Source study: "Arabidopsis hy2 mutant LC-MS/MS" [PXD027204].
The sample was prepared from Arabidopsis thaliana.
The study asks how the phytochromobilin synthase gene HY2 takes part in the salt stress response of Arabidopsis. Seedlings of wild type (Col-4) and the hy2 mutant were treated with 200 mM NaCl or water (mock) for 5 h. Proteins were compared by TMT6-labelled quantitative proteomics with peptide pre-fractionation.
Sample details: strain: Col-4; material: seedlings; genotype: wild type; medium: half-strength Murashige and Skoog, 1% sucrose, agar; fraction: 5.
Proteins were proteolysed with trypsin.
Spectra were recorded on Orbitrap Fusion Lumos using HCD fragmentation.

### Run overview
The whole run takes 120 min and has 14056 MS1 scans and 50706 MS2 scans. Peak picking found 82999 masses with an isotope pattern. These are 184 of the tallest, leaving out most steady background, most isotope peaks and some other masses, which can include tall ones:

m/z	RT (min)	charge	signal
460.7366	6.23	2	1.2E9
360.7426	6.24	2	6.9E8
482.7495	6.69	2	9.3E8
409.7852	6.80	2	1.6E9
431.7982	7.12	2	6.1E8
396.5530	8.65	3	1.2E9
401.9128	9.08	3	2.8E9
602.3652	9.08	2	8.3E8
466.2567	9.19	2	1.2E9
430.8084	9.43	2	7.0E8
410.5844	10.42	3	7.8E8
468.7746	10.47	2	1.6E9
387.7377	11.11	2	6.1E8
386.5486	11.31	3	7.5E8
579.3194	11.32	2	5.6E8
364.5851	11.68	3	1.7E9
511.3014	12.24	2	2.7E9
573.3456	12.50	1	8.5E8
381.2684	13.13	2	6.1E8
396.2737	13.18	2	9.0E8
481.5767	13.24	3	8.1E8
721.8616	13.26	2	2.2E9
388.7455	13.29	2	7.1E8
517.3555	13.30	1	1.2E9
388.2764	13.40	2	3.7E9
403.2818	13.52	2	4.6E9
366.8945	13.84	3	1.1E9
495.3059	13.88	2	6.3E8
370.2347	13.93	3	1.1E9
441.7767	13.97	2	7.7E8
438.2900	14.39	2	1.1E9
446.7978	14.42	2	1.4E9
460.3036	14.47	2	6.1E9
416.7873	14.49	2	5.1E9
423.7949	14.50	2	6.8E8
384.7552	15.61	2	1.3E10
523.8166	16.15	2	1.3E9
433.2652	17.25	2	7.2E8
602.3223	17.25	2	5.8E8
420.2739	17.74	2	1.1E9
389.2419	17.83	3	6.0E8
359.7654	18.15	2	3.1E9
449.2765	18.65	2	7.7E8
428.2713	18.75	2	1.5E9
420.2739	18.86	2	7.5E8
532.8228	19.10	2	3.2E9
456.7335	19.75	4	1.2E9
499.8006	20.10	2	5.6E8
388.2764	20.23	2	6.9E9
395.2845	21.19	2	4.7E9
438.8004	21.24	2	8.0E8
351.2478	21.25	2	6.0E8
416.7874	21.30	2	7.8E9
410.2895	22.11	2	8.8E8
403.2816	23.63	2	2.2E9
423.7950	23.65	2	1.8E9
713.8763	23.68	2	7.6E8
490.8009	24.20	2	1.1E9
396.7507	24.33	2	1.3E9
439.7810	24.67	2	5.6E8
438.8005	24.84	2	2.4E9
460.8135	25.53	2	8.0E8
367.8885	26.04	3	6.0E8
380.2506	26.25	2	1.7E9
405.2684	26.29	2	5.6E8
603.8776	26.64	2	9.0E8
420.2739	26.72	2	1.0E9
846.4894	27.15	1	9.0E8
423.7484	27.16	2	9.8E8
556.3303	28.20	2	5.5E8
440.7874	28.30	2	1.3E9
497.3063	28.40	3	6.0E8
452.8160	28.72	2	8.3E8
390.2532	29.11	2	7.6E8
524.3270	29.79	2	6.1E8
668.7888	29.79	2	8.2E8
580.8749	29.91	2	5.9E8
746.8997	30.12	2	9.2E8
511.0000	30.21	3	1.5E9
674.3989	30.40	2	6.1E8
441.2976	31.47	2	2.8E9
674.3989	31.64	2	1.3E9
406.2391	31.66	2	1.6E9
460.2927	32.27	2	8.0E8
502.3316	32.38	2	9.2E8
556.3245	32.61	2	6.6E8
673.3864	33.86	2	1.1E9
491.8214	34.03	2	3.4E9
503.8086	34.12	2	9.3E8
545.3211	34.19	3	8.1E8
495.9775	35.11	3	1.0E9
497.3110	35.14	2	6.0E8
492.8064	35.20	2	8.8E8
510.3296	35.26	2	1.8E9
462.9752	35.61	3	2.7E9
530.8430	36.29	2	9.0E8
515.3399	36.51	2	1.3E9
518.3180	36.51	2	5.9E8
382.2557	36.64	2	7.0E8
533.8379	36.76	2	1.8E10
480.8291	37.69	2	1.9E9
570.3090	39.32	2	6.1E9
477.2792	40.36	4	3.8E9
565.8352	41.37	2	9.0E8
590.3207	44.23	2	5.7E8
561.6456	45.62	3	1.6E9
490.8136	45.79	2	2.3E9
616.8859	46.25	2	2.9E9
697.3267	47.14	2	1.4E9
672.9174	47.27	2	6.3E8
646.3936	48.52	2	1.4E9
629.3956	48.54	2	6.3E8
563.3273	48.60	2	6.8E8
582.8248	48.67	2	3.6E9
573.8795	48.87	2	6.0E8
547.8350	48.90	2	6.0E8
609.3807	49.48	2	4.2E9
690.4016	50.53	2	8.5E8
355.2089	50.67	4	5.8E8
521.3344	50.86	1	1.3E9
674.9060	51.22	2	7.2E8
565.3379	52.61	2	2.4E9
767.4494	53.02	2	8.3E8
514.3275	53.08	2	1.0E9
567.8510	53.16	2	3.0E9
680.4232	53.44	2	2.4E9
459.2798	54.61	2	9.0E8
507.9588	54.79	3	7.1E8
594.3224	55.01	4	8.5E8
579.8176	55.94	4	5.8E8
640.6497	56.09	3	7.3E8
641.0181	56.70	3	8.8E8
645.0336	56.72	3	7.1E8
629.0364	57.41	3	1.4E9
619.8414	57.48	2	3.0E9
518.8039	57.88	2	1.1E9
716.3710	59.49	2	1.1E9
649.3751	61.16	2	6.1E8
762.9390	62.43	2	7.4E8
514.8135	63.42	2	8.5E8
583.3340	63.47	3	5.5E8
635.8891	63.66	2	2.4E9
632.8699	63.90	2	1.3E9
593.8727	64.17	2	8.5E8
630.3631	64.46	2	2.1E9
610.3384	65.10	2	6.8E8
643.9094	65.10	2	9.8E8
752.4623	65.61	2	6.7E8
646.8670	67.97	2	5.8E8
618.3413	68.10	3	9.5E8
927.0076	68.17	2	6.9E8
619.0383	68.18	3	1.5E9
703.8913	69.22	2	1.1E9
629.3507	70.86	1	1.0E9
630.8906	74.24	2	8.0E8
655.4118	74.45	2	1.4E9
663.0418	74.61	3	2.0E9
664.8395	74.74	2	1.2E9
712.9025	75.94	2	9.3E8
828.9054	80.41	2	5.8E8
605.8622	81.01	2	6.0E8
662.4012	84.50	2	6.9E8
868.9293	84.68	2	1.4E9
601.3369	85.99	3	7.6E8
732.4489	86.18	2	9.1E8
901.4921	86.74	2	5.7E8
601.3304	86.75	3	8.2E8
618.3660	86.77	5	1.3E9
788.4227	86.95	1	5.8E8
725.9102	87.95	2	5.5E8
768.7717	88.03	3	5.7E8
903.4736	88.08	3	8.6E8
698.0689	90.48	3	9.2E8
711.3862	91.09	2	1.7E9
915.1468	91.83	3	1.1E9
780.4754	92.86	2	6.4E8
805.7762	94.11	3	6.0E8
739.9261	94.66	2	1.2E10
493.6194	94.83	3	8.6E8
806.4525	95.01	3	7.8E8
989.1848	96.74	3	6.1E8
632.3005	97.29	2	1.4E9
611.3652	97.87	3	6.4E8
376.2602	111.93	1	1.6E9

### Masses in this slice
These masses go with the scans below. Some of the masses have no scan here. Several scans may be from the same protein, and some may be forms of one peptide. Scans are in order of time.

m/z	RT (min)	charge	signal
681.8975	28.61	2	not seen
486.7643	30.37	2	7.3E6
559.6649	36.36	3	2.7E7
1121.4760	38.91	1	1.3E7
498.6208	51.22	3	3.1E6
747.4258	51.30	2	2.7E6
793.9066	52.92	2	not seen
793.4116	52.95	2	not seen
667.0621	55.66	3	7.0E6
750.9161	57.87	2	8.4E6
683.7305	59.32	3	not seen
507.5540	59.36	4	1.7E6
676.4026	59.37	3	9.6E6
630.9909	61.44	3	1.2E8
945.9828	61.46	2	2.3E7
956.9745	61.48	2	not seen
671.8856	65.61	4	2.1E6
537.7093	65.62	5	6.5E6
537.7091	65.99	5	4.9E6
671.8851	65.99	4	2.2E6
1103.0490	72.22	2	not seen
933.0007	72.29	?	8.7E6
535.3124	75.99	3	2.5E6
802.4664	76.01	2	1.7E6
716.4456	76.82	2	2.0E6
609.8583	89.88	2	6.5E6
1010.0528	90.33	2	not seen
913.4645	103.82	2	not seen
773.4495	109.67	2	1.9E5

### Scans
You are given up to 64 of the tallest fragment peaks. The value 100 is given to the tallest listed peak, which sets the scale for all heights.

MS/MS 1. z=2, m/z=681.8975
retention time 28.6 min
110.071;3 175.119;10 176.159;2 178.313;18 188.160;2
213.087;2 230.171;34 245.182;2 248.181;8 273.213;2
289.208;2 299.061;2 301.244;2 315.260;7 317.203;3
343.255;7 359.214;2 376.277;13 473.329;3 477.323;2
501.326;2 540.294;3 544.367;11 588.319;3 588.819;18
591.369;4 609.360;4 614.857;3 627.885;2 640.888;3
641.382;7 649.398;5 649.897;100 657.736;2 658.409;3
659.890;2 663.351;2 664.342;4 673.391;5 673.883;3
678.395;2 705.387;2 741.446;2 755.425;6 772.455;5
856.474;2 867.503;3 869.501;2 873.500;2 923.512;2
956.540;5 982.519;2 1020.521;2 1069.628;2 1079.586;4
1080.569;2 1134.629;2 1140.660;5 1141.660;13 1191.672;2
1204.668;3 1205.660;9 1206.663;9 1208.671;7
Assigned peaks: 376.277 (y1 +K[TMT6plex]), 544.367 (y3 +PA), 658.409 (y4 +N), 772.455 (y5 +N), 873.500 (y6 +T), 343.255 (b1 +[TMT6plex]-L), 705.387 (b4 +M[Oxidation]TN), 641.382 (y4-17), 755.425 (y5-17), 856.474 (y6-17), 956.540 (y7-64), 923.512 (b7-64), 315.260 (a1), 649.897 (parent-64(2+)), 230.171 (whole tag)
Shortlist:
1. [TMT6plex]-LM[Oxidation]TNNPAK[TMT6plex] (almost certain)

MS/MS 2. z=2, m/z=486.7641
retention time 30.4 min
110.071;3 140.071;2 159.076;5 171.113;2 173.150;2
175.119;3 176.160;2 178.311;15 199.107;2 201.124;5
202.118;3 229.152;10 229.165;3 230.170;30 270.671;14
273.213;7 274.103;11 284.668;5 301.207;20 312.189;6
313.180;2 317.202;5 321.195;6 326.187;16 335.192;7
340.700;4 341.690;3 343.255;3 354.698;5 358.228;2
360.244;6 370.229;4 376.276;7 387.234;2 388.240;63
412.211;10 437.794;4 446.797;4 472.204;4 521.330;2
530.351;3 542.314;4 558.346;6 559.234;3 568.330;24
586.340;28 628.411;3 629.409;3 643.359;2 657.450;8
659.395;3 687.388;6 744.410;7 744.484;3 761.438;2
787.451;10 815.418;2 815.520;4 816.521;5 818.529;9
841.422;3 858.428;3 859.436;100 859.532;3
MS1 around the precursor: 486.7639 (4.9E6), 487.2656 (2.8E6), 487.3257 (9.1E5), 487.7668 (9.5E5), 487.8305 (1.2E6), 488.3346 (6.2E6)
Assigned peaks: no ion series assigned
Shortlist: no confident match

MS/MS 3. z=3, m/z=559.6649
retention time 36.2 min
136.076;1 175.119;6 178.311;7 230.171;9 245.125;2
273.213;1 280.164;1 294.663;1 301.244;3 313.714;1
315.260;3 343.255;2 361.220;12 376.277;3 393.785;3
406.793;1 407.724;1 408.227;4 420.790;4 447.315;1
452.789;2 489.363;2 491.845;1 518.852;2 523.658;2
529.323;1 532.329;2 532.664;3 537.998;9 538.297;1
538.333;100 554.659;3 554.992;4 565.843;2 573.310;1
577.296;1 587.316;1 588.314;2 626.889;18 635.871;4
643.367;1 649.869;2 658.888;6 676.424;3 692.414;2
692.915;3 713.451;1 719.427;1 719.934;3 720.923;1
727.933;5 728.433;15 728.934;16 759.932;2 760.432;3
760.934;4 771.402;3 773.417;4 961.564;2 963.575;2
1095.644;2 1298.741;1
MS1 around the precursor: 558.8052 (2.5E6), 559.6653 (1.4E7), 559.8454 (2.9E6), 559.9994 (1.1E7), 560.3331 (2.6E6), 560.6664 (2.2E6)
Assigned peaks: 175.119 (y1 +R), 361.220 (y3 +VS), 577.296 (y5 +TD), 773.417 (y7 +PV), 565.843 (y8(2+) +K[TMT6plex]), 343.255 (b1 +[TMT6plex]-L), 452.789 (b4(2+) +GM[Oxidation]K[TMT6plex]), 658.888 (b8(2+)), 245.125 (y2-17), 315.260 (a1), 538.333 (parent-64(3+)), 230.171 (whole tag)
Shortlist:
1. [TMT6plex]-LGM[Oxidation]K[TMT6plex]PVTDVSR (highly likely)

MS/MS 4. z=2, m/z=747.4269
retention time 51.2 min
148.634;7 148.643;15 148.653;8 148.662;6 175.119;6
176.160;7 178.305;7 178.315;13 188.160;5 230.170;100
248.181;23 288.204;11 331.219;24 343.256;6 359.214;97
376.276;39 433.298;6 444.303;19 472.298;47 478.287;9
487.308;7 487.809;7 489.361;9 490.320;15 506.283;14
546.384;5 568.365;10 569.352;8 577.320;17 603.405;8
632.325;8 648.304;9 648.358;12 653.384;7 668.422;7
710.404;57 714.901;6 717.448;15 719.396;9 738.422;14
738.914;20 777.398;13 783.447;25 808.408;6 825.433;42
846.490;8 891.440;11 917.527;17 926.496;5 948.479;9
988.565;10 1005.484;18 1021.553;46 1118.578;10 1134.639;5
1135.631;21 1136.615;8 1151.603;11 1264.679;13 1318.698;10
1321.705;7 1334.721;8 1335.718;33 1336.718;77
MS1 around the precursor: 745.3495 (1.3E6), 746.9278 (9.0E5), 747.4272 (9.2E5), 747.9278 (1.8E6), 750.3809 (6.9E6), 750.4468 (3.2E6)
Assigned peaks: 376.276 (y1 +K[TMT6plex]), 489.361 (y2 +L), 603.405 (y3 +N), 717.448 (y4 +N), 846.490 (y5 +E), 917.527 (y6 +A), 988.565 (y7 +A), 1135.631 (y8 +F), 359.214 (b1 +[TMT6plex]-E), 506.283 (b2 +F), 577.320 (b3 +A), 648.358 (b4 +A), 777.398 (b5 +E), 891.440 (b6 +N), 1005.484 (b7 +N), 1118.578 (b8 +L), 331.219 (a1), 478.287 (a2), 738.422 (parent-18(2+)), 738.914 (parent-17(2+)), 230.170 (whole tag)
Shortlist:
1. [TMT6plex]-EFAAENNLK[TMT6plex] (almost certain)

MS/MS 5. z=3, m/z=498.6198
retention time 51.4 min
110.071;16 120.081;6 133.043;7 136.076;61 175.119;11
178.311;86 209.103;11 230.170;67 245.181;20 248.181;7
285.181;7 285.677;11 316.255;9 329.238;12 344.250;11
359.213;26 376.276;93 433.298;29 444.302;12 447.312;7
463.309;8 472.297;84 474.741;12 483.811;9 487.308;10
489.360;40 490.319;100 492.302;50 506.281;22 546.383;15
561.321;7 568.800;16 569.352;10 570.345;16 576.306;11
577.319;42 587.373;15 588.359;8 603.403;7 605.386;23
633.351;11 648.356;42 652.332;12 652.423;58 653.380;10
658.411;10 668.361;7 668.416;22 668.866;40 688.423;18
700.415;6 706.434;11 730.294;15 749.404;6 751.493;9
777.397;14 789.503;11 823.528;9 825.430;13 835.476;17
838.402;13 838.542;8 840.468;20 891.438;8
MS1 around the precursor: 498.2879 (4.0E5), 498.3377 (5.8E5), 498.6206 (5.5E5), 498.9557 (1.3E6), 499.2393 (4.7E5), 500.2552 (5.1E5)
Same neutral mass as scan 4, in a different charge state and at about the same time. The peaks in common include scan 4's b2, b3, b4, b5, b6, y1, y2 and y3.
Assigned peaks: 376.276 (y1 +K[TMT6plex]), 489.360 (y2 +L), 245.181 (y2(2+)), 603.403 (y3 +N), 359.213 (b1 +[TMT6plex]-E), 506.281 (b2 +F), 577.319 (b3 +A), 648.356 (b4 +A), 777.397 (b5 +E), 891.438 (b6 +N), 700.415 (y4-17), 749.404 (a5), 120.081 (F immonium), 230.170 (whole tag)
Shortlist:
1. [TMT6plex]-EFAAENNLK[TMT6plex] (almost certain)

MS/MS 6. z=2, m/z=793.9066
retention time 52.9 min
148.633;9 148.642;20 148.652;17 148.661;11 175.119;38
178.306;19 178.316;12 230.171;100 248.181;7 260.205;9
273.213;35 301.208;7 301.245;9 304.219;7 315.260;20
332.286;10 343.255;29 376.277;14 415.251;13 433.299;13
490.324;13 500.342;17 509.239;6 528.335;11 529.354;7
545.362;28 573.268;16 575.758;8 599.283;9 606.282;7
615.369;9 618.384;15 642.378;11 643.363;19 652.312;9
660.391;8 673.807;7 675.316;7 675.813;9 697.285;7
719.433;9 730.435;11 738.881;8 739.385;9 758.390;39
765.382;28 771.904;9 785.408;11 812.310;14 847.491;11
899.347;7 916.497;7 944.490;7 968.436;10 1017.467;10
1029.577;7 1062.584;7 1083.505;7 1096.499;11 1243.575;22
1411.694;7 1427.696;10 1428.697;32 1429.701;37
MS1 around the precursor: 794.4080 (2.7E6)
Assigned peaks: 175.119 (y1 +R), 652.312 (y5), 968.436 (y8 +TQS), 1096.499 (y9 +Q), 1243.575 (y10 +F), 343.255 (b1 +[TMT6plex]-L), 490.324 (b2 +F), 618.384 (b3 +Q), 719.433 (b4 +T), 847.491 (b5 +Q), 1062.584 (b7 +SQ), 1411.694 (b10 +YAD), 315.260 (a1), 230.171 (whole tag)
Shortlist:
1. [TMT6plex]-LFQTQSQYADR as its M+1 isotope (highly likely)

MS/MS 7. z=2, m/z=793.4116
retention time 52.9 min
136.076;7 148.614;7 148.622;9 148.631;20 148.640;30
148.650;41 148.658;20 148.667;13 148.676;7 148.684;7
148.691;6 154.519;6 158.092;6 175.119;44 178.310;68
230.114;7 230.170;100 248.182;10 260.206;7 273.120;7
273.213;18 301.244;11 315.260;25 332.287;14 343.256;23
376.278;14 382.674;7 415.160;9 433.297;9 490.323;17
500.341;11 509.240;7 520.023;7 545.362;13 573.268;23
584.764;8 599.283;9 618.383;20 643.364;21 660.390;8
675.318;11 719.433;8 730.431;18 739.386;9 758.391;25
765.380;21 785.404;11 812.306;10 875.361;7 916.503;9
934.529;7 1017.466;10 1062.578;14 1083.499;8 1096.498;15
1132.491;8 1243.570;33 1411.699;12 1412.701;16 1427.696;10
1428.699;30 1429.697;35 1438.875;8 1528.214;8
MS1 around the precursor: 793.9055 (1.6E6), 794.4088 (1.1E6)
Assigned peaks: 175.119 (y1 +R), 1096.498 (y9), 1243.570 (y10 +F), 343.256 (b1 +[TMT6plex]-L), 490.323 (b2 +F), 618.383 (b3 +Q), 719.433 (b4 +T), 934.529 (b6 +QS), 1062.578 (b7 +Q), 1411.699 (b10 +YAD), 158.092 (y1-17), 273.120 (y2-17), 916.503 (b6-18), 315.260 (a1), 136.076 (Y immonium), 230.170 (whole tag), 1412.701 (b10 M+1)
Shortlist:
1. [TMT6plex]-LFQTQSQYADR (highly likely)

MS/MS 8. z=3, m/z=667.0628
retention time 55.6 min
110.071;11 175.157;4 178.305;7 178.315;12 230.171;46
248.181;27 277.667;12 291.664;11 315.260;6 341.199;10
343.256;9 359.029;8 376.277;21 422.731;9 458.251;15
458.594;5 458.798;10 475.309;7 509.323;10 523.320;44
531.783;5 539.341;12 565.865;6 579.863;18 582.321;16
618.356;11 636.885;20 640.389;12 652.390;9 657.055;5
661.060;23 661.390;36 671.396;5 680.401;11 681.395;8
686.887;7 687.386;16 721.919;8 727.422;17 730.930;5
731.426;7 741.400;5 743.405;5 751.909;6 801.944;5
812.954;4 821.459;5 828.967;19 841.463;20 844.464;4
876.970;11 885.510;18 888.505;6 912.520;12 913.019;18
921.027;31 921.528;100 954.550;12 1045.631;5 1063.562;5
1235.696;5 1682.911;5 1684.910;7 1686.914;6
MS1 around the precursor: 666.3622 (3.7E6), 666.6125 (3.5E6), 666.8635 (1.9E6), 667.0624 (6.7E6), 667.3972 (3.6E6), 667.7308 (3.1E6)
Assigned peaks: 376.277 (y1 +K[TMT6plex]), 539.341 (y2 +Y), 640.389 (y3 +T), 727.422 (y4 +S), 841.463 (y5 +N), 954.550 (y6 +I), 828.967 (y10(2+)), 343.256 (b1 +[TMT6plex]-L), 458.798 (b4(2+) +SK[TMT6plex]E), 1045.631 (b5 +E), 523.320 (b5(2+)), 579.863 (b6(2+) +I), 636.885 (b7(2+) +N), 680.401 (b8(2+) +S), 730.930 (b9(2+) +T), 671.396 (b8-18(2+)), 721.919 (b9-18(2+)), 315.260 (a1), 661.060 (parent-18(3+)), 661.390 (parent-17(3+)), 230.171 (whole tag), 731.426 (b9(2+) M+1)
Shortlist:
1. [TMT6plex]-LSK[TMT6plex]EEINSTYK[TMT6plex] (almost certain)

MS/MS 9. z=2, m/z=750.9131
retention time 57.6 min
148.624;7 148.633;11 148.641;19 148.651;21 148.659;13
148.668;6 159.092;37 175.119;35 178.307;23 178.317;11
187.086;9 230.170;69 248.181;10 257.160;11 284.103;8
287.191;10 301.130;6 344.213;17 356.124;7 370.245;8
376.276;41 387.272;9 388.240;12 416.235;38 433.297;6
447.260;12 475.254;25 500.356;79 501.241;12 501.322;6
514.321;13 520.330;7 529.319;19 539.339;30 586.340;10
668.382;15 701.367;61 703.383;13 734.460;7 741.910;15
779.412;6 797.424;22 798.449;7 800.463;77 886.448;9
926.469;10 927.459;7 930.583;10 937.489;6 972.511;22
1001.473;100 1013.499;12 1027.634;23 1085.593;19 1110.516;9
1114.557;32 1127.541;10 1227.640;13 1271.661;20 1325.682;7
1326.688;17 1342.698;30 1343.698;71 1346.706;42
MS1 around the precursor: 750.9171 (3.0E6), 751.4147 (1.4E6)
Assigned peaks: 175.119 (y1 +R), 387.272 (y3 +LV), 500.356 (y4 +I), 800.463 (y7 +GQD), 972.511 (y9 +GD), 1085.593 (y10 +I), 287.191 (b1 +[TMT6plex]-G), 416.235 (b2 +E), 529.319 (b3 +I), 586.340 (b4 +G), 701.367 (b5 +D), 886.448 (b7 +GQ), 1001.473 (b8 +D), 1114.557 (b9 +I), 1227.640 (b10 +L), 257.160 (y2-17), 370.245 (y3-17), 388.240 (a2), 501.322 (a3), 741.910 (parent-18(2+)), 230.170 (whole tag)
Shortlist:
1. [TMT6plex]-GEIGDGQDILVR (almost certain)

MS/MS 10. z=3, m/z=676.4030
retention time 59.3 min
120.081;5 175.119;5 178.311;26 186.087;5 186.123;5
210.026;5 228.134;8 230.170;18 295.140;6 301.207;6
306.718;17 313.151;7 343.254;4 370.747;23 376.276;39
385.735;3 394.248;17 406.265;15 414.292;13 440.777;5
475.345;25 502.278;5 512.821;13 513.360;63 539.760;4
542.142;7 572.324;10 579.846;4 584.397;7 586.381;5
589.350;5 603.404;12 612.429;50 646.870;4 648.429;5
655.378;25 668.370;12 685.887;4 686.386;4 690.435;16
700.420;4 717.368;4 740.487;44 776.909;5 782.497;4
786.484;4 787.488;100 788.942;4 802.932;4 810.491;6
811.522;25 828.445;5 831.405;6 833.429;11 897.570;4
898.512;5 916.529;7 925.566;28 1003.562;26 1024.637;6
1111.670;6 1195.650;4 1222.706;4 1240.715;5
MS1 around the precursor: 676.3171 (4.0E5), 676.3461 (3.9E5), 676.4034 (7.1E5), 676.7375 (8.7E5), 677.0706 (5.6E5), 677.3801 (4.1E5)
Assigned peaks: 376.276 (y1 +K[TMT6plex]), 475.345 (y2 +V), 603.404 (y3 +Q), 690.435 (y4 +S), 787.488 (y5 +P), 394.248 (y5(2+)), 916.529 (y6 +E), 1003.562 (y7 +S), 301.207 (b1 +[TMT6plex]-A), 414.292 (b2 +I), 513.360 (b3 +V), 612.429 (b4 +V), 740.487 (b5 +Q), 811.522 (b6 +A), 925.566 (b7 +N), 1024.637 (b8 +V), 1111.670 (b9 +S), 1240.715 (b10 +E), 586.381 (y3-17), 385.735 (y5-17(2+)), 898.512 (y6-18), 1222.706 (b10-18), 897.570 (a7), 186.087 (int. AN), 228.134 (int. VQ), 295.140 (int. PSQ-18), 313.151 (int. PSQ), 230.170 (whole tag)
Shortlist:
1. [TMT6plex]-AIVVQANVSEPSQVK[TMT6plex] (almost certain)

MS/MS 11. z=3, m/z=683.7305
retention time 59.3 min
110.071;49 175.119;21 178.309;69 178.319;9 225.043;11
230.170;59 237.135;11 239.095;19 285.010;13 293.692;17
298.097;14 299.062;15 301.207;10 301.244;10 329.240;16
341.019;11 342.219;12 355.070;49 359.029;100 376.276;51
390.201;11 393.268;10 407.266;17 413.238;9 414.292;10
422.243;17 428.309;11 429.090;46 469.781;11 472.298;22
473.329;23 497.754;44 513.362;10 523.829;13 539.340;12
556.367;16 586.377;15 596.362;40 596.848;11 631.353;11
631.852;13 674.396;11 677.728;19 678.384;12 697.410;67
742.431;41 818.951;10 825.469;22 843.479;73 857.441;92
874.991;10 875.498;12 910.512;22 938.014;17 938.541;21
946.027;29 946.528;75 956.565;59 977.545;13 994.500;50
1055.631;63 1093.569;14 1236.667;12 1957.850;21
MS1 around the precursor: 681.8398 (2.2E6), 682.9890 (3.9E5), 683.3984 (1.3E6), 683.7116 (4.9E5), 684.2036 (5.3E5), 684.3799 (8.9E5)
Assigned peaks: no ion series assigned
Shortlist: no peptide assigned

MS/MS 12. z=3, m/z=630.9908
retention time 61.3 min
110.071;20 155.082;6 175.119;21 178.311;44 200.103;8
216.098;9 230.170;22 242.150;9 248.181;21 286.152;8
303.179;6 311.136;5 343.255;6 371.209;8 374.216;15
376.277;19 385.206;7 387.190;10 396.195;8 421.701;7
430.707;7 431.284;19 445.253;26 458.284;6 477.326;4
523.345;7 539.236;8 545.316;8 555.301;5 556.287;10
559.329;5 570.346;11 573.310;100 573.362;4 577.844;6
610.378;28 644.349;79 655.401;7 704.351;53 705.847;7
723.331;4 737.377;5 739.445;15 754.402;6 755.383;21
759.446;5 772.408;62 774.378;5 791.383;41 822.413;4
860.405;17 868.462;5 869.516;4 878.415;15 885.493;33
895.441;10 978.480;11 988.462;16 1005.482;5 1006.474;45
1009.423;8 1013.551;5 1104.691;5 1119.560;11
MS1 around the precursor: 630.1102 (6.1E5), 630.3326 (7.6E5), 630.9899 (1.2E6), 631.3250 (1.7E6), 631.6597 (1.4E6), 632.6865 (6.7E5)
Assigned peaks: 175.119 (y1 +R), 303.179 (y2 +Q), 374.216 (y3 +A), 445.253 (y4 +A), 644.349 (y6 +AQ), 772.408 (y7 +Q), 885.493 (y8 +L), 1013.551 (y9 +Q), 343.255 (b1 +[TMT6plex]-I), 458.284 (b2 +D), 573.310 (b3 +D), 704.351 (b4 +M), 791.383 (b5 +S), 878.415 (b6 +S), 1006.474 (b7 +Q), 1119.560 (b8 +L), 286.152 (y2-17), 556.287 (y5-17), 755.383 (y7-17), 868.462 (y8-17), 555.301 (b3-18), 860.405 (b6-18), 988.462 (b7-18), 545.316 (a3), 978.480 (a7), 200.103 (int. QA), 216.098 (int. SQ), 242.150 (int. QL), 230.170 (whole tag)
Shortlist:
1. [TMT6plex]-IDDMSSQLQAQAAQR (almost certain)

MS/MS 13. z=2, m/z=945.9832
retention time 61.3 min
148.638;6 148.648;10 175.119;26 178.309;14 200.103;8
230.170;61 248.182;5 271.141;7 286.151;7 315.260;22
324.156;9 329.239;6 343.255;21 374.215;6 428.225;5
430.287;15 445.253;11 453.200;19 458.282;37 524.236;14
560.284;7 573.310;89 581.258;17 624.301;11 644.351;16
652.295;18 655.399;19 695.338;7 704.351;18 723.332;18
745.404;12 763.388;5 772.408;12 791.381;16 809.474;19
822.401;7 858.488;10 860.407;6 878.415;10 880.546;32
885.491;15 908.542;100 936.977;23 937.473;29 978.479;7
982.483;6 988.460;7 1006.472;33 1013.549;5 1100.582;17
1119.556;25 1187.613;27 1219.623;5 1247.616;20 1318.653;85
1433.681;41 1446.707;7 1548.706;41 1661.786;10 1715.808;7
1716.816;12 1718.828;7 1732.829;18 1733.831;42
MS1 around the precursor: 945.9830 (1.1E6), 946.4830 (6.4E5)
The same neutral mass as scan 12, in a different charge state and at about the same time. Recurring here: scan 12's b8, y1, y3, y4, y6, y7, y8 and y9.
Assigned peaks: 175.119 (y1 +R), 374.215 (y3 +AQ), 445.253 (y4 +A), 644.351 (y6 +AQ), 772.408 (y7 +Q), 885.491 (y8 +L), 1013.549 (y9 +Q), 1100.582 (y10 +S), 1187.613 (y11 +S), 1433.681 (y13 +DM), 1548.706 (y14 +D), 343.255 (b1 +[TMT6plex]-I), 458.282 (b2 +D), 573.310 (b3 +D), 704.351 (b4 +M), 791.381 (b5 +S), 878.415 (b6 +S), 1006.472 (b7 +Q), 1119.556 (b8 +L), 1247.616 (b9 +Q), 1318.653 (b10 +A), 1446.707 (b11 +Q), 286.151 (y2-17), 428.225 (y4-17), 860.407 (b6-18), 988.460 (b7-18), 315.260 (a1), 430.287 (a2), 763.388 (a5), 978.479 (a7), 1219.623 (a9), 936.977 (parent-18(2+)), 937.473 (parent-17(2+)), 200.103 (int. QA), 271.141 (int. AQA), 230.170 (whole tag)
Shortlist:
1. [TMT6plex]-IDDMSSQLQAQAAQR (almost certain)

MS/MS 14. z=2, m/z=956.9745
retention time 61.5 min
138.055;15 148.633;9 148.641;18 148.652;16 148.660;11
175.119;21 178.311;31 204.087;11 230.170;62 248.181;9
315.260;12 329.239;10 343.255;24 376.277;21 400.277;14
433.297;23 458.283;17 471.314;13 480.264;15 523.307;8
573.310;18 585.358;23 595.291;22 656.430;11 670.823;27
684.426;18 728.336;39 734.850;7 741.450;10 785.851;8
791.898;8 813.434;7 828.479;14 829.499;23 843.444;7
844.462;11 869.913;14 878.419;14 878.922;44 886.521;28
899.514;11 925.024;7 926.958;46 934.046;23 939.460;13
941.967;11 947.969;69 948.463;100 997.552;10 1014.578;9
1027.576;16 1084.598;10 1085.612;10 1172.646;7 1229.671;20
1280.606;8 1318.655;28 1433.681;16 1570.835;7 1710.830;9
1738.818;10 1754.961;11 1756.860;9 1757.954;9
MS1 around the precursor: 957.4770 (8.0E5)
Assigned peaks: no ion series assigned
Shortlist: unknown

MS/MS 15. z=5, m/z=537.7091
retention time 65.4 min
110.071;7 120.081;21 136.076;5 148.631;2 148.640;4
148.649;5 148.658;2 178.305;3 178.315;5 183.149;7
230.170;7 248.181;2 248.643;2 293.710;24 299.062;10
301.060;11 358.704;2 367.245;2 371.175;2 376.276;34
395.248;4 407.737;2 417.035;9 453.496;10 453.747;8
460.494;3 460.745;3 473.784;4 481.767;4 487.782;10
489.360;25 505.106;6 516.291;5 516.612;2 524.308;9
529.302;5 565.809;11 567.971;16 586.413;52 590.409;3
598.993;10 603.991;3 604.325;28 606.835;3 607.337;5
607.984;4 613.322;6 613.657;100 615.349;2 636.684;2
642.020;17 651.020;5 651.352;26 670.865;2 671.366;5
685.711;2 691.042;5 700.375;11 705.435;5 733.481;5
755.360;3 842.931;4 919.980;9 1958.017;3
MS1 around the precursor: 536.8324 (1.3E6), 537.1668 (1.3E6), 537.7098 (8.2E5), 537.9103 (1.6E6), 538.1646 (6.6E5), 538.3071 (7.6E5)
Assigned peaks: 376.276 (y1 +K[TMT6plex]), 489.360 (y2 +L), 586.413 (y3 +P), 293.710 (y3(2+)), 733.481 (y4 +F), 367.245 (y4(2+)), 395.248 (b3(2+) +[TMT6plex]-DSK[TMT6plex]), 565.809 (b6(2+) +PED), 516.612 (b9(3+) +FNR), 567.971 (b11(3+) +PG), 919.980 (b12(2+) +H), 613.657 (b12(3+)), 651.352 (b13(3+) +I), 700.375 (b14(3+) +F), 842.931 (b11-17(2+)), 110.071 (H immonium), 120.081 (F immonium), 230.170 (whole tag)
Shortlist:
1. [TMT6plex]-DSK[TMT6plex]PEDFNRPGHIFPLK[TMT6plex] (almost certain)

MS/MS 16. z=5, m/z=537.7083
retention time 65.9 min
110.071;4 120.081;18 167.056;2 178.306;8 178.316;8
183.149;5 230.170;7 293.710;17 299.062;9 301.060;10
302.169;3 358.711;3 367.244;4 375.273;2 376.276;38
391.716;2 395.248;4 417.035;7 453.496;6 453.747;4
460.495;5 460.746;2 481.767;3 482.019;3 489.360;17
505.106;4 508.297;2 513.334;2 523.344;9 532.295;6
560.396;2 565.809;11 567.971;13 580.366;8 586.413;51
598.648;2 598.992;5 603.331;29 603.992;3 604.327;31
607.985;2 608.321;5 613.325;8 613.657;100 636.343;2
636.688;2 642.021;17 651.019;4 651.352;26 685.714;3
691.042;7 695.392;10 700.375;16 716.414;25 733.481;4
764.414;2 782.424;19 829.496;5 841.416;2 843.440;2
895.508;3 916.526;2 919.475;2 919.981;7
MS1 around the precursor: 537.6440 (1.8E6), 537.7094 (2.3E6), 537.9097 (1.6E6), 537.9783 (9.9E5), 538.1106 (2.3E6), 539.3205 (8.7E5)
Same precursor as scan 15. The peaks in common include scan 15's b13(3+), b14(3+), y1, y2, y3, y3(2+), y4 and y4(2+).
Assigned peaks: 376.276 (y1 +K[TMT6plex]), 489.360 (y2 +L), 586.413 (y3 +P), 293.710 (y3(2+)), 733.481 (y4 +F), 367.244 (y4(2+)), 395.248 (b3(2+) +[TMT6plex]-DSK[TMT6plex]), 508.297 (b5(2+) +PE), 565.809 (b6(2+) +D), 567.971 (b11(3+)), 919.981 (b12(2+) +H), 613.657 (b12(3+)), 651.352 (b13(3+) +I), 700.375 (b14(3+) +F), 895.508 (parent(3+)), 110.071 (H immonium), 120.081 (F immonium), 230.170 (whole tag)
Shortlist:
1. [TMT6plex]-DSK[TMT6plex]PEDFNRPGHIFPLK[TMT6plex] (almost certain)

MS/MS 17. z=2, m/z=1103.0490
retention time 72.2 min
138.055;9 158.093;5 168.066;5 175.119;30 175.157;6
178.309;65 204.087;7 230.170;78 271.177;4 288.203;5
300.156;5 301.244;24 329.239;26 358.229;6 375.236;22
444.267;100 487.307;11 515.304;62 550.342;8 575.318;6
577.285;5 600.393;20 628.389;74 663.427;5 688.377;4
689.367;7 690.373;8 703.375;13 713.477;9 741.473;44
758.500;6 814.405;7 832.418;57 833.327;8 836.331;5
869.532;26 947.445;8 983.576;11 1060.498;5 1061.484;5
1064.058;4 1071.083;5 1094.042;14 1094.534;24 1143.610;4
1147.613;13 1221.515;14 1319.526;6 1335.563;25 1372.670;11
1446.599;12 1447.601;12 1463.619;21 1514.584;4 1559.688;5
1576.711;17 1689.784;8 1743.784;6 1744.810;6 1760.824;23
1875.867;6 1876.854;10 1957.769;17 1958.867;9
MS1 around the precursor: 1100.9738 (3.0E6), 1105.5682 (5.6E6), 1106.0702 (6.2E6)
Assigned peaks: 175.119 (y1 +R), 288.203 (y2 +L), 375.236 (y3 +S), 575.318 (y5 +AE), 703.375 (y6 +Q), 832.418 (y7 +E), 947.445 (y8 +D), 1061.484 (y9 +N), 1221.515 (y10 +C[Carbamidomethyl]), 1335.563 (y11 +N), 1463.619 (y12 +Q), 1576.711 (y13 +L), 1689.784 (y14 +L), 1760.824 (y15 +A), 1875.867 (y16 +D), 329.239 (b1 +[TMT6plex]-V), 444.267 (b2 +D), 515.304 (b3 +A), 628.389 (b4 +L), 741.473 (b5 +L), 869.532 (b6 +Q), 983.576 (b7 +N), 1143.610 (b8 +C[Carbamidomethyl]), 1372.670 (b10 +ND), 158.093 (y1-17), 271.177 (y2-17), 814.405 (y7-18), 1446.599 (y12-17), 1559.688 (y13-17), 1743.784 (y15-17), 301.244 (a1), 487.307 (a3), 600.393 (a4), 713.477 (a5), 1094.042 (parent-17(2+)), 300.156 (int. DAL), 230.170 (whole tag), 1094.534 (parent-17(2+) M+1), 1447.601 (y12-17 M+1), 1876.854 (y16 M+1)
Shortlist:
1. [TMT6plex]-VDALLQNC[Carbamidomethyl]NDEQAESLR as its M+1 isotope (almost certain)

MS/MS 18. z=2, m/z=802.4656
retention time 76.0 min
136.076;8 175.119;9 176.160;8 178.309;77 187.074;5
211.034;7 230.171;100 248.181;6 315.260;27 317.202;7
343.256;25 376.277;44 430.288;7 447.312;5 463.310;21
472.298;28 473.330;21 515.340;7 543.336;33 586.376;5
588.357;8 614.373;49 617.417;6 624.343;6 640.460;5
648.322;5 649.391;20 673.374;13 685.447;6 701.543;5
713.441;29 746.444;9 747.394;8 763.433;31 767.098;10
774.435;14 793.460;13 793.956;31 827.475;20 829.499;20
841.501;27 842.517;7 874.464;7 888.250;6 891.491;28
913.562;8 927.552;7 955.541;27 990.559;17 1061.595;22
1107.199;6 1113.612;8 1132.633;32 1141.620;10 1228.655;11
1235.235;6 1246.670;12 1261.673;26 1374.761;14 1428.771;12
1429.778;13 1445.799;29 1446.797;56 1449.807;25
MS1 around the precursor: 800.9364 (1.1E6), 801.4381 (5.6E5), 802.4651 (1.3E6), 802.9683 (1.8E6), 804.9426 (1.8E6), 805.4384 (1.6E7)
Assigned peaks: 376.277 (y1 +K[TMT6plex]), 463.310 (y2 +S), 649.391 (y3 +W), 763.433 (y4 +N), 891.491 (y5 +Q), 990.559 (y6 +V), 1061.595 (y7 +A), 1132.633 (y8 +A), 1261.673 (y9 +E), 343.256 (b1 +[TMT6plex]-I), 472.298 (b2 +E), 543.336 (b3 +A), 614.373 (b4 +A), 713.441 (b5 +V), 841.501 (b6 +Q), 955.541 (b7 +N), 1141.620 (b8 +W), 1228.655 (b9 +S), 874.464 (y5-17), 315.260 (a1), 515.340 (a3), 586.376 (a4), 685.447 (a5), 927.552 (a7), 793.460 (parent-18(2+)), 793.956 (parent-17(2+)), 230.171 (whole tag)
Shortlist:
1. [TMT6plex]-IEAAVQNWSK[TMT6plex] (almost certain)

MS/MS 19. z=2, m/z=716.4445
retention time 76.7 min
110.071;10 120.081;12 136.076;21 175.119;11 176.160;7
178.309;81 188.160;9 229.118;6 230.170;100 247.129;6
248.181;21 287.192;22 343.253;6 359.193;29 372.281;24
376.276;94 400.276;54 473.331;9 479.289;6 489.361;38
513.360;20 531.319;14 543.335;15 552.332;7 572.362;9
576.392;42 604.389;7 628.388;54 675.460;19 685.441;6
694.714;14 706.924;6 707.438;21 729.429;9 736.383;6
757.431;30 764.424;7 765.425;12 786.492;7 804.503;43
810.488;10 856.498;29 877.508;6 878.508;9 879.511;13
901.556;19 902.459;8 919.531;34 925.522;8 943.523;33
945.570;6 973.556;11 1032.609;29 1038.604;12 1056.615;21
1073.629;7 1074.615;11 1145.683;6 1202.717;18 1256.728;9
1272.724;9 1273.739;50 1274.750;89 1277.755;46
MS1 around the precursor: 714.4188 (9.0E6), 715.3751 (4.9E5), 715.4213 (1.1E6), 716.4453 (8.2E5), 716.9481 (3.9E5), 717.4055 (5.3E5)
Assigned peaks: 376.276 (y1 +K[TMT6plex]), 489.361 (y2 +I), 576.392 (y3 +S), 675.460 (y4 +V), 804.503 (y5 +E), 919.531 (y6 +D), 1032.609 (y7 +I), 287.192 (b1 +[TMT6plex]-G), 400.276 (b2 +L), 513.360 (b3 +I), 628.388 (b4 +D), 757.431 (b5 +E), 856.498 (b6 +V), 943.523 (b7 +S), 1056.615 (b8 +I), 786.492 (y5-18), 925.522 (b7-18), 1038.604 (b8-18), 372.281 (a2), 707.438 (parent-18(2+)), 229.118 (int. ID), 230.170 (whole tag)
Shortlist:
1. [TMT6plex]-GLIDEVSIK[TMT6plex] (almost certain)

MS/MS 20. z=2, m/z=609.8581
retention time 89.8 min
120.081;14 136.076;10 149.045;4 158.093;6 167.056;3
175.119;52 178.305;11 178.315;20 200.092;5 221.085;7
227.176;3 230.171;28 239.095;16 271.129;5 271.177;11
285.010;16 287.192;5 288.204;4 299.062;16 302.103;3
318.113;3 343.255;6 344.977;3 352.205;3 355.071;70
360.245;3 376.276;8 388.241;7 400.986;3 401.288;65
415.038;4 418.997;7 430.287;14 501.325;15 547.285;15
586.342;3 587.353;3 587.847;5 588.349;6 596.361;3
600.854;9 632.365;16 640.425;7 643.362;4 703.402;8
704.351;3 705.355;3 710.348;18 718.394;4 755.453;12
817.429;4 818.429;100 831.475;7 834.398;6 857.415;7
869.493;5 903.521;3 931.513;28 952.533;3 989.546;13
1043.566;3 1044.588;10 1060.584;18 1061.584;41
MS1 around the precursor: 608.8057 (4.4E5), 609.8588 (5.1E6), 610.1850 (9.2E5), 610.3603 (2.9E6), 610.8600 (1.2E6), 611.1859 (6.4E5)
Assigned peaks: 175.119 (y1 +R), 288.204 (y2 +L), 401.288 (y3 +L), 587.353 (y5 +AD), 718.394 (y6 +M), 831.475 (y7 +L), 287.192 (b1 +[TMT6plex]-G), 388.241 (b2 +T), 501.325 (b3 +L), 632.365 (b4 +M), 703.402 (b5 +A), 818.429 (b6 +D), 931.513 (b7 +L), 158.093 (y1-17), 271.177 (y2-17), 360.245 (a2), 903.521 (a7), 600.854 (parent-18(2+)), 227.176 (int. LL), 318.113 (int. MAD), 230.171 (whole tag)
Shortlist:
1. [TMT6plex]-GTLMADLLR (almost certain)
Likely co-fragmented peptide: [TMT6plex]-ISPLDNTFYGLSDR (3+), giving 430.287 (b2), 547.285 (y5), 640.425 (b4), 710.348 (y6), 755.453 (b5), 857.415 (y7), 869.493 (b6)

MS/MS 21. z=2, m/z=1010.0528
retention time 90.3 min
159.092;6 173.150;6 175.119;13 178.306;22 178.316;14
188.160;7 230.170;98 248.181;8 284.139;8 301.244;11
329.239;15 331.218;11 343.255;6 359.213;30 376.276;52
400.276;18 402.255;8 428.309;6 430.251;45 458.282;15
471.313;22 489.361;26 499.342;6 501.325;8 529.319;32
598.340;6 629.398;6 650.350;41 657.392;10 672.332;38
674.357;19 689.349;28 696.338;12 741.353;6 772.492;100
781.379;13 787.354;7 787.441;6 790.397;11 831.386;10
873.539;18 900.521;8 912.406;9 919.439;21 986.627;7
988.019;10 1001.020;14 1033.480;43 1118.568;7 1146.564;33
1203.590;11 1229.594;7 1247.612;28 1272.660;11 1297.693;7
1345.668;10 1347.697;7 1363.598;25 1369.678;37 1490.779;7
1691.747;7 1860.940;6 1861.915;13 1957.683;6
Assigned peaks: 376.276 (y1 +K[TMT6plex]), 489.361 (y2 +L), 772.492 (y4 +PW), 873.539 (y5 +T), 986.627 (y6 +L), 1490.779 (y10), 359.213 (b1 +[TMT6plex]-E), 430.251 (b2 +A), 529.319 (b3 +V), 689.349 (b4 +C[Carbamidomethyl]), 790.397 (b5 +T), 919.439 (b6 +E), 1033.480 (b7 +N), 1146.564 (b8 +L), 1247.612 (b9 +T), 1229.594 (b9-18), 331.218 (a1), 402.255 (a2), 501.325 (a3), 1118.568 (a8), 284.139 (int. PW), 159.092 (W immonium), 230.170 (whole tag)
Shortlist:
1. [TMT6plex]-EAVC[Carbamidomethyl]TENLTPWLK[TMT6plex] (almost certain)

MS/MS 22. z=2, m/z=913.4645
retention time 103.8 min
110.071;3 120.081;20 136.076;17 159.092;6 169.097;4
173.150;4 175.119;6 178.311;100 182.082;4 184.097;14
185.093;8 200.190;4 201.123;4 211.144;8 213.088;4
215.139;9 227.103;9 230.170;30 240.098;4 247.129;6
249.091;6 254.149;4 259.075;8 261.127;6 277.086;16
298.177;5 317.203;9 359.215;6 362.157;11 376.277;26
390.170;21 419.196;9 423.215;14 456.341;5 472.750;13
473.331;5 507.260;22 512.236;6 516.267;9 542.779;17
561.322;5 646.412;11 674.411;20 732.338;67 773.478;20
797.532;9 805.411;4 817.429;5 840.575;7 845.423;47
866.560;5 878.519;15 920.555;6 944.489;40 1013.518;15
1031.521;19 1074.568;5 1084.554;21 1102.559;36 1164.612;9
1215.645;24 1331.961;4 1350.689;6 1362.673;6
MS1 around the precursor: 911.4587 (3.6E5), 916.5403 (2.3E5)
Assigned peaks: 359.215 (b1 +[TMT6plex]-E), 732.338 (b5), 845.423 (b6 +I), 944.489 (b7 +V), 1031.521 (b8 +S), 1102.559 (b9 +A), 1215.645 (b10 +I), 1362.673 (b11 +M[Oxidation]), 1013.518 (b8-18), 1084.554 (b9-18), 817.429 (a6), 1074.568 (a9), 390.170 (int. IM[Oxidation]E), 419.196 (int. SAIM[Oxidation]), 230.170 (whole tag)
Shortlist:
1. [TMT6plex]-ESNGDIVSAIM[Oxidation]ELTT as its M+1 isotope (almost certain)

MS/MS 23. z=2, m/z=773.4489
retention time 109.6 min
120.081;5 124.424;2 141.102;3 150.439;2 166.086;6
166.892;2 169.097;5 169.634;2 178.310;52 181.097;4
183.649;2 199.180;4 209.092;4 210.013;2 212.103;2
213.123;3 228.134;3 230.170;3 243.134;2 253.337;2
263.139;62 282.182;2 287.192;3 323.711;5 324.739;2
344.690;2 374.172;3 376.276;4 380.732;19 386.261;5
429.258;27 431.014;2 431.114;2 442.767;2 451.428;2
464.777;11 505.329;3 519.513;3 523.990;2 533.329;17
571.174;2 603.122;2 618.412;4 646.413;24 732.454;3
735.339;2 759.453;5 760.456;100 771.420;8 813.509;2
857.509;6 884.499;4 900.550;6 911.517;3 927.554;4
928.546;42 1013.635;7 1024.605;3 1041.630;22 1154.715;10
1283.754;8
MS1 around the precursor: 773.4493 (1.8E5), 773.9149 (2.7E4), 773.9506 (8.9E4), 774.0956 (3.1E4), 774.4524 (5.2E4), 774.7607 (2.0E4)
Assigned peaks: 166.086 (y1 +F), 263.139 (y2 +P), 287.192 (b1 +[TMT6plex]-G), 386.261 (b2 +V), 533.329 (b3 +F), 646.413 (b4 +I), 760.456 (b5 +N), 857.509 (b6 +P), 928.546 (b7 +A), 1041.630 (b8 +I), 1154.715 (b9 +I), 1283.754 (b10 +E), 374.172 (y3-18), 911.517 (b7-17), 1024.605 (b8-17), 505.329 (a3), 900.550 (a7), 1013.635 (a8), 141.102 (int. PA-28), 169.097 (int. PA), 212.103 (int. NP), 228.134 (int. IN), 243.134 (int. IE), 282.182 (int. PAI), 120.081 (F immonium), 230.170 (whole tag)
Shortlist:
1. [TMT6plex]-GVFINPAIIEPF (almost certain)

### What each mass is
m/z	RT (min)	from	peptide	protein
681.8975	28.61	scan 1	[TMT6plex]-LM[Oxidation]TNNPAK[TMT6plex]	RIBA1 (or a close relative)
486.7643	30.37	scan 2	no label	-
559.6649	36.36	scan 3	[TMT6plex]-LGM[Oxidation]K[TMT6plex]PVTDVSR	At4g10480
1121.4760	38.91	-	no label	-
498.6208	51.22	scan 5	[TMT6plex]-EFAAENNLK[TMT6plex]	RIBA1
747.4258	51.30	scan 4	[TMT6plex]-EFAAENNLK[TMT6plex]	RIBA1
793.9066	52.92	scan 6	[TMT6plex]-LFQTQSQYADR as its M+1 isotope	GNTI
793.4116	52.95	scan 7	[TMT6plex]-LFQTQSQYADR	GNTI
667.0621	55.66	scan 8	[TMT6plex]-LSK[TMT6plex]EEINSTYK[TMT6plex]	SPS1
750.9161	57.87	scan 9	[TMT6plex]-GEIGDGQDILVR	RIBA1
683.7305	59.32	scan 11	no label	-
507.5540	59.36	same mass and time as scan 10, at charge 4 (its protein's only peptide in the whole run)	[TMT6plex]-AIVVQANVSEPSQVK[TMT6plex]	At3g03980 (rests on one peptide)
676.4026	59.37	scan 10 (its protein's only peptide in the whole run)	[TMT6plex]-AIVVQANVSEPSQVK[TMT6plex]	At3g03980 (rests on one peptide)
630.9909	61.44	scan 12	[TMT6plex]-IDDMSSQLQAQAAQR	At4g10480
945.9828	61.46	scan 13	[TMT6plex]-IDDMSSQLQAQAAQR	At4g10480
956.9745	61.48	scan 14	no label	-
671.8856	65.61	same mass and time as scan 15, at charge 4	[TMT6plex]-DSK[TMT6plex]PEDFNRPGHIFPLK[TMT6plex]	RIBA1
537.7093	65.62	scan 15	[TMT6plex]-DSK[TMT6plex]PEDFNRPGHIFPLK[TMT6plex]	RIBA1
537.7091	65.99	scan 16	[TMT6plex]-DSK[TMT6plex]PEDFNRPGHIFPLK[TMT6plex]	RIBA1
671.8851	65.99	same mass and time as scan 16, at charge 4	[TMT6plex]-DSK[TMT6plex]PEDFNRPGHIFPLK[TMT6plex]	RIBA1
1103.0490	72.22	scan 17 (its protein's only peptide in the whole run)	[TMT6plex]-VDALLQNC[Carbamidomethyl]NDEQAESLR as its M+1 isotope	Protein arginine methyltransferase NDUFAF7 (A0A178VC13) (rests on one peptide)
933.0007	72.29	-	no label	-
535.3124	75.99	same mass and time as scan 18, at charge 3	[TMT6plex]-IEAAVQNWSK[TMT6plex]	SPS1
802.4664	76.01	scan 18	[TMT6plex]-IEAAVQNWSK[TMT6plex]	SPS1
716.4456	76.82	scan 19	[TMT6plex]-GLIDEVSIK[TMT6plex]	GNTI
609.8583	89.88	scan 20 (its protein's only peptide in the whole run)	[TMT6plex]-GTLMADLLR	Protein arginine methyltransferase NDUFAF7 (A0A178VC13) (rests on one peptide)
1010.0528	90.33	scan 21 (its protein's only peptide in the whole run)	[TMT6plex]-EAVC[Carbamidomethyl]TENLTPWLK[TMT6plex]	GPI transamidase component Gpi16 subunit family protein (A0A384K908) (rests on one peptide)
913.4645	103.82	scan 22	[TMT6plex]-ESNGDIVSAIM[Oxidation]ELTT as its M+1 isotope	At4g10480
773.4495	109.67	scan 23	[TMT6plex]-GVFINPAIIEPF	SPS1

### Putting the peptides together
- Scans 1, 4, 5, 9, 15 and 16: 4 peptides of Bifunctional riboflavin biosynthesis protein RIBA 1, chloroplastic (RIBA1, P47924). These scans cover residues 242-258, 307-315, 368-379 and 478-485 of its 543 residues. 1 of the peptides could also come from a close relative.
- Scans 3, 12, 13 and 22: 3 peptides of Nascent polypeptide-associated complex subunit alpha-like protein 4 (At4g10480, Q9SZY1). These scans cover residues 78-88, 123-137 and 198-212 of its 212 residues.
- Scans 6, 7 and 19: 2 peptides of Alpha-1,3-mannosyl-glycoprotein 2-beta-N-acetylglucosaminyltransferase (GNTI, Q9XGM8). These scans cover residues 26-36 and 53-61 of its 444 residues.
- Scans 8, 18 and 23: 3 peptides of Sucrose-phosphate synthase 1 (SPS1, Q94BT0). These scans cover residues 355-365, 570-581 and 729-738 of its 1043 residues.
- Scans 17 and 20: 2 peptides of Protein arginine methyltransferase NDUFAF7 (AXX17_At3g31350, A0A178VC13). These scans cover residues 164-172 and 413-429 of its 476 residues.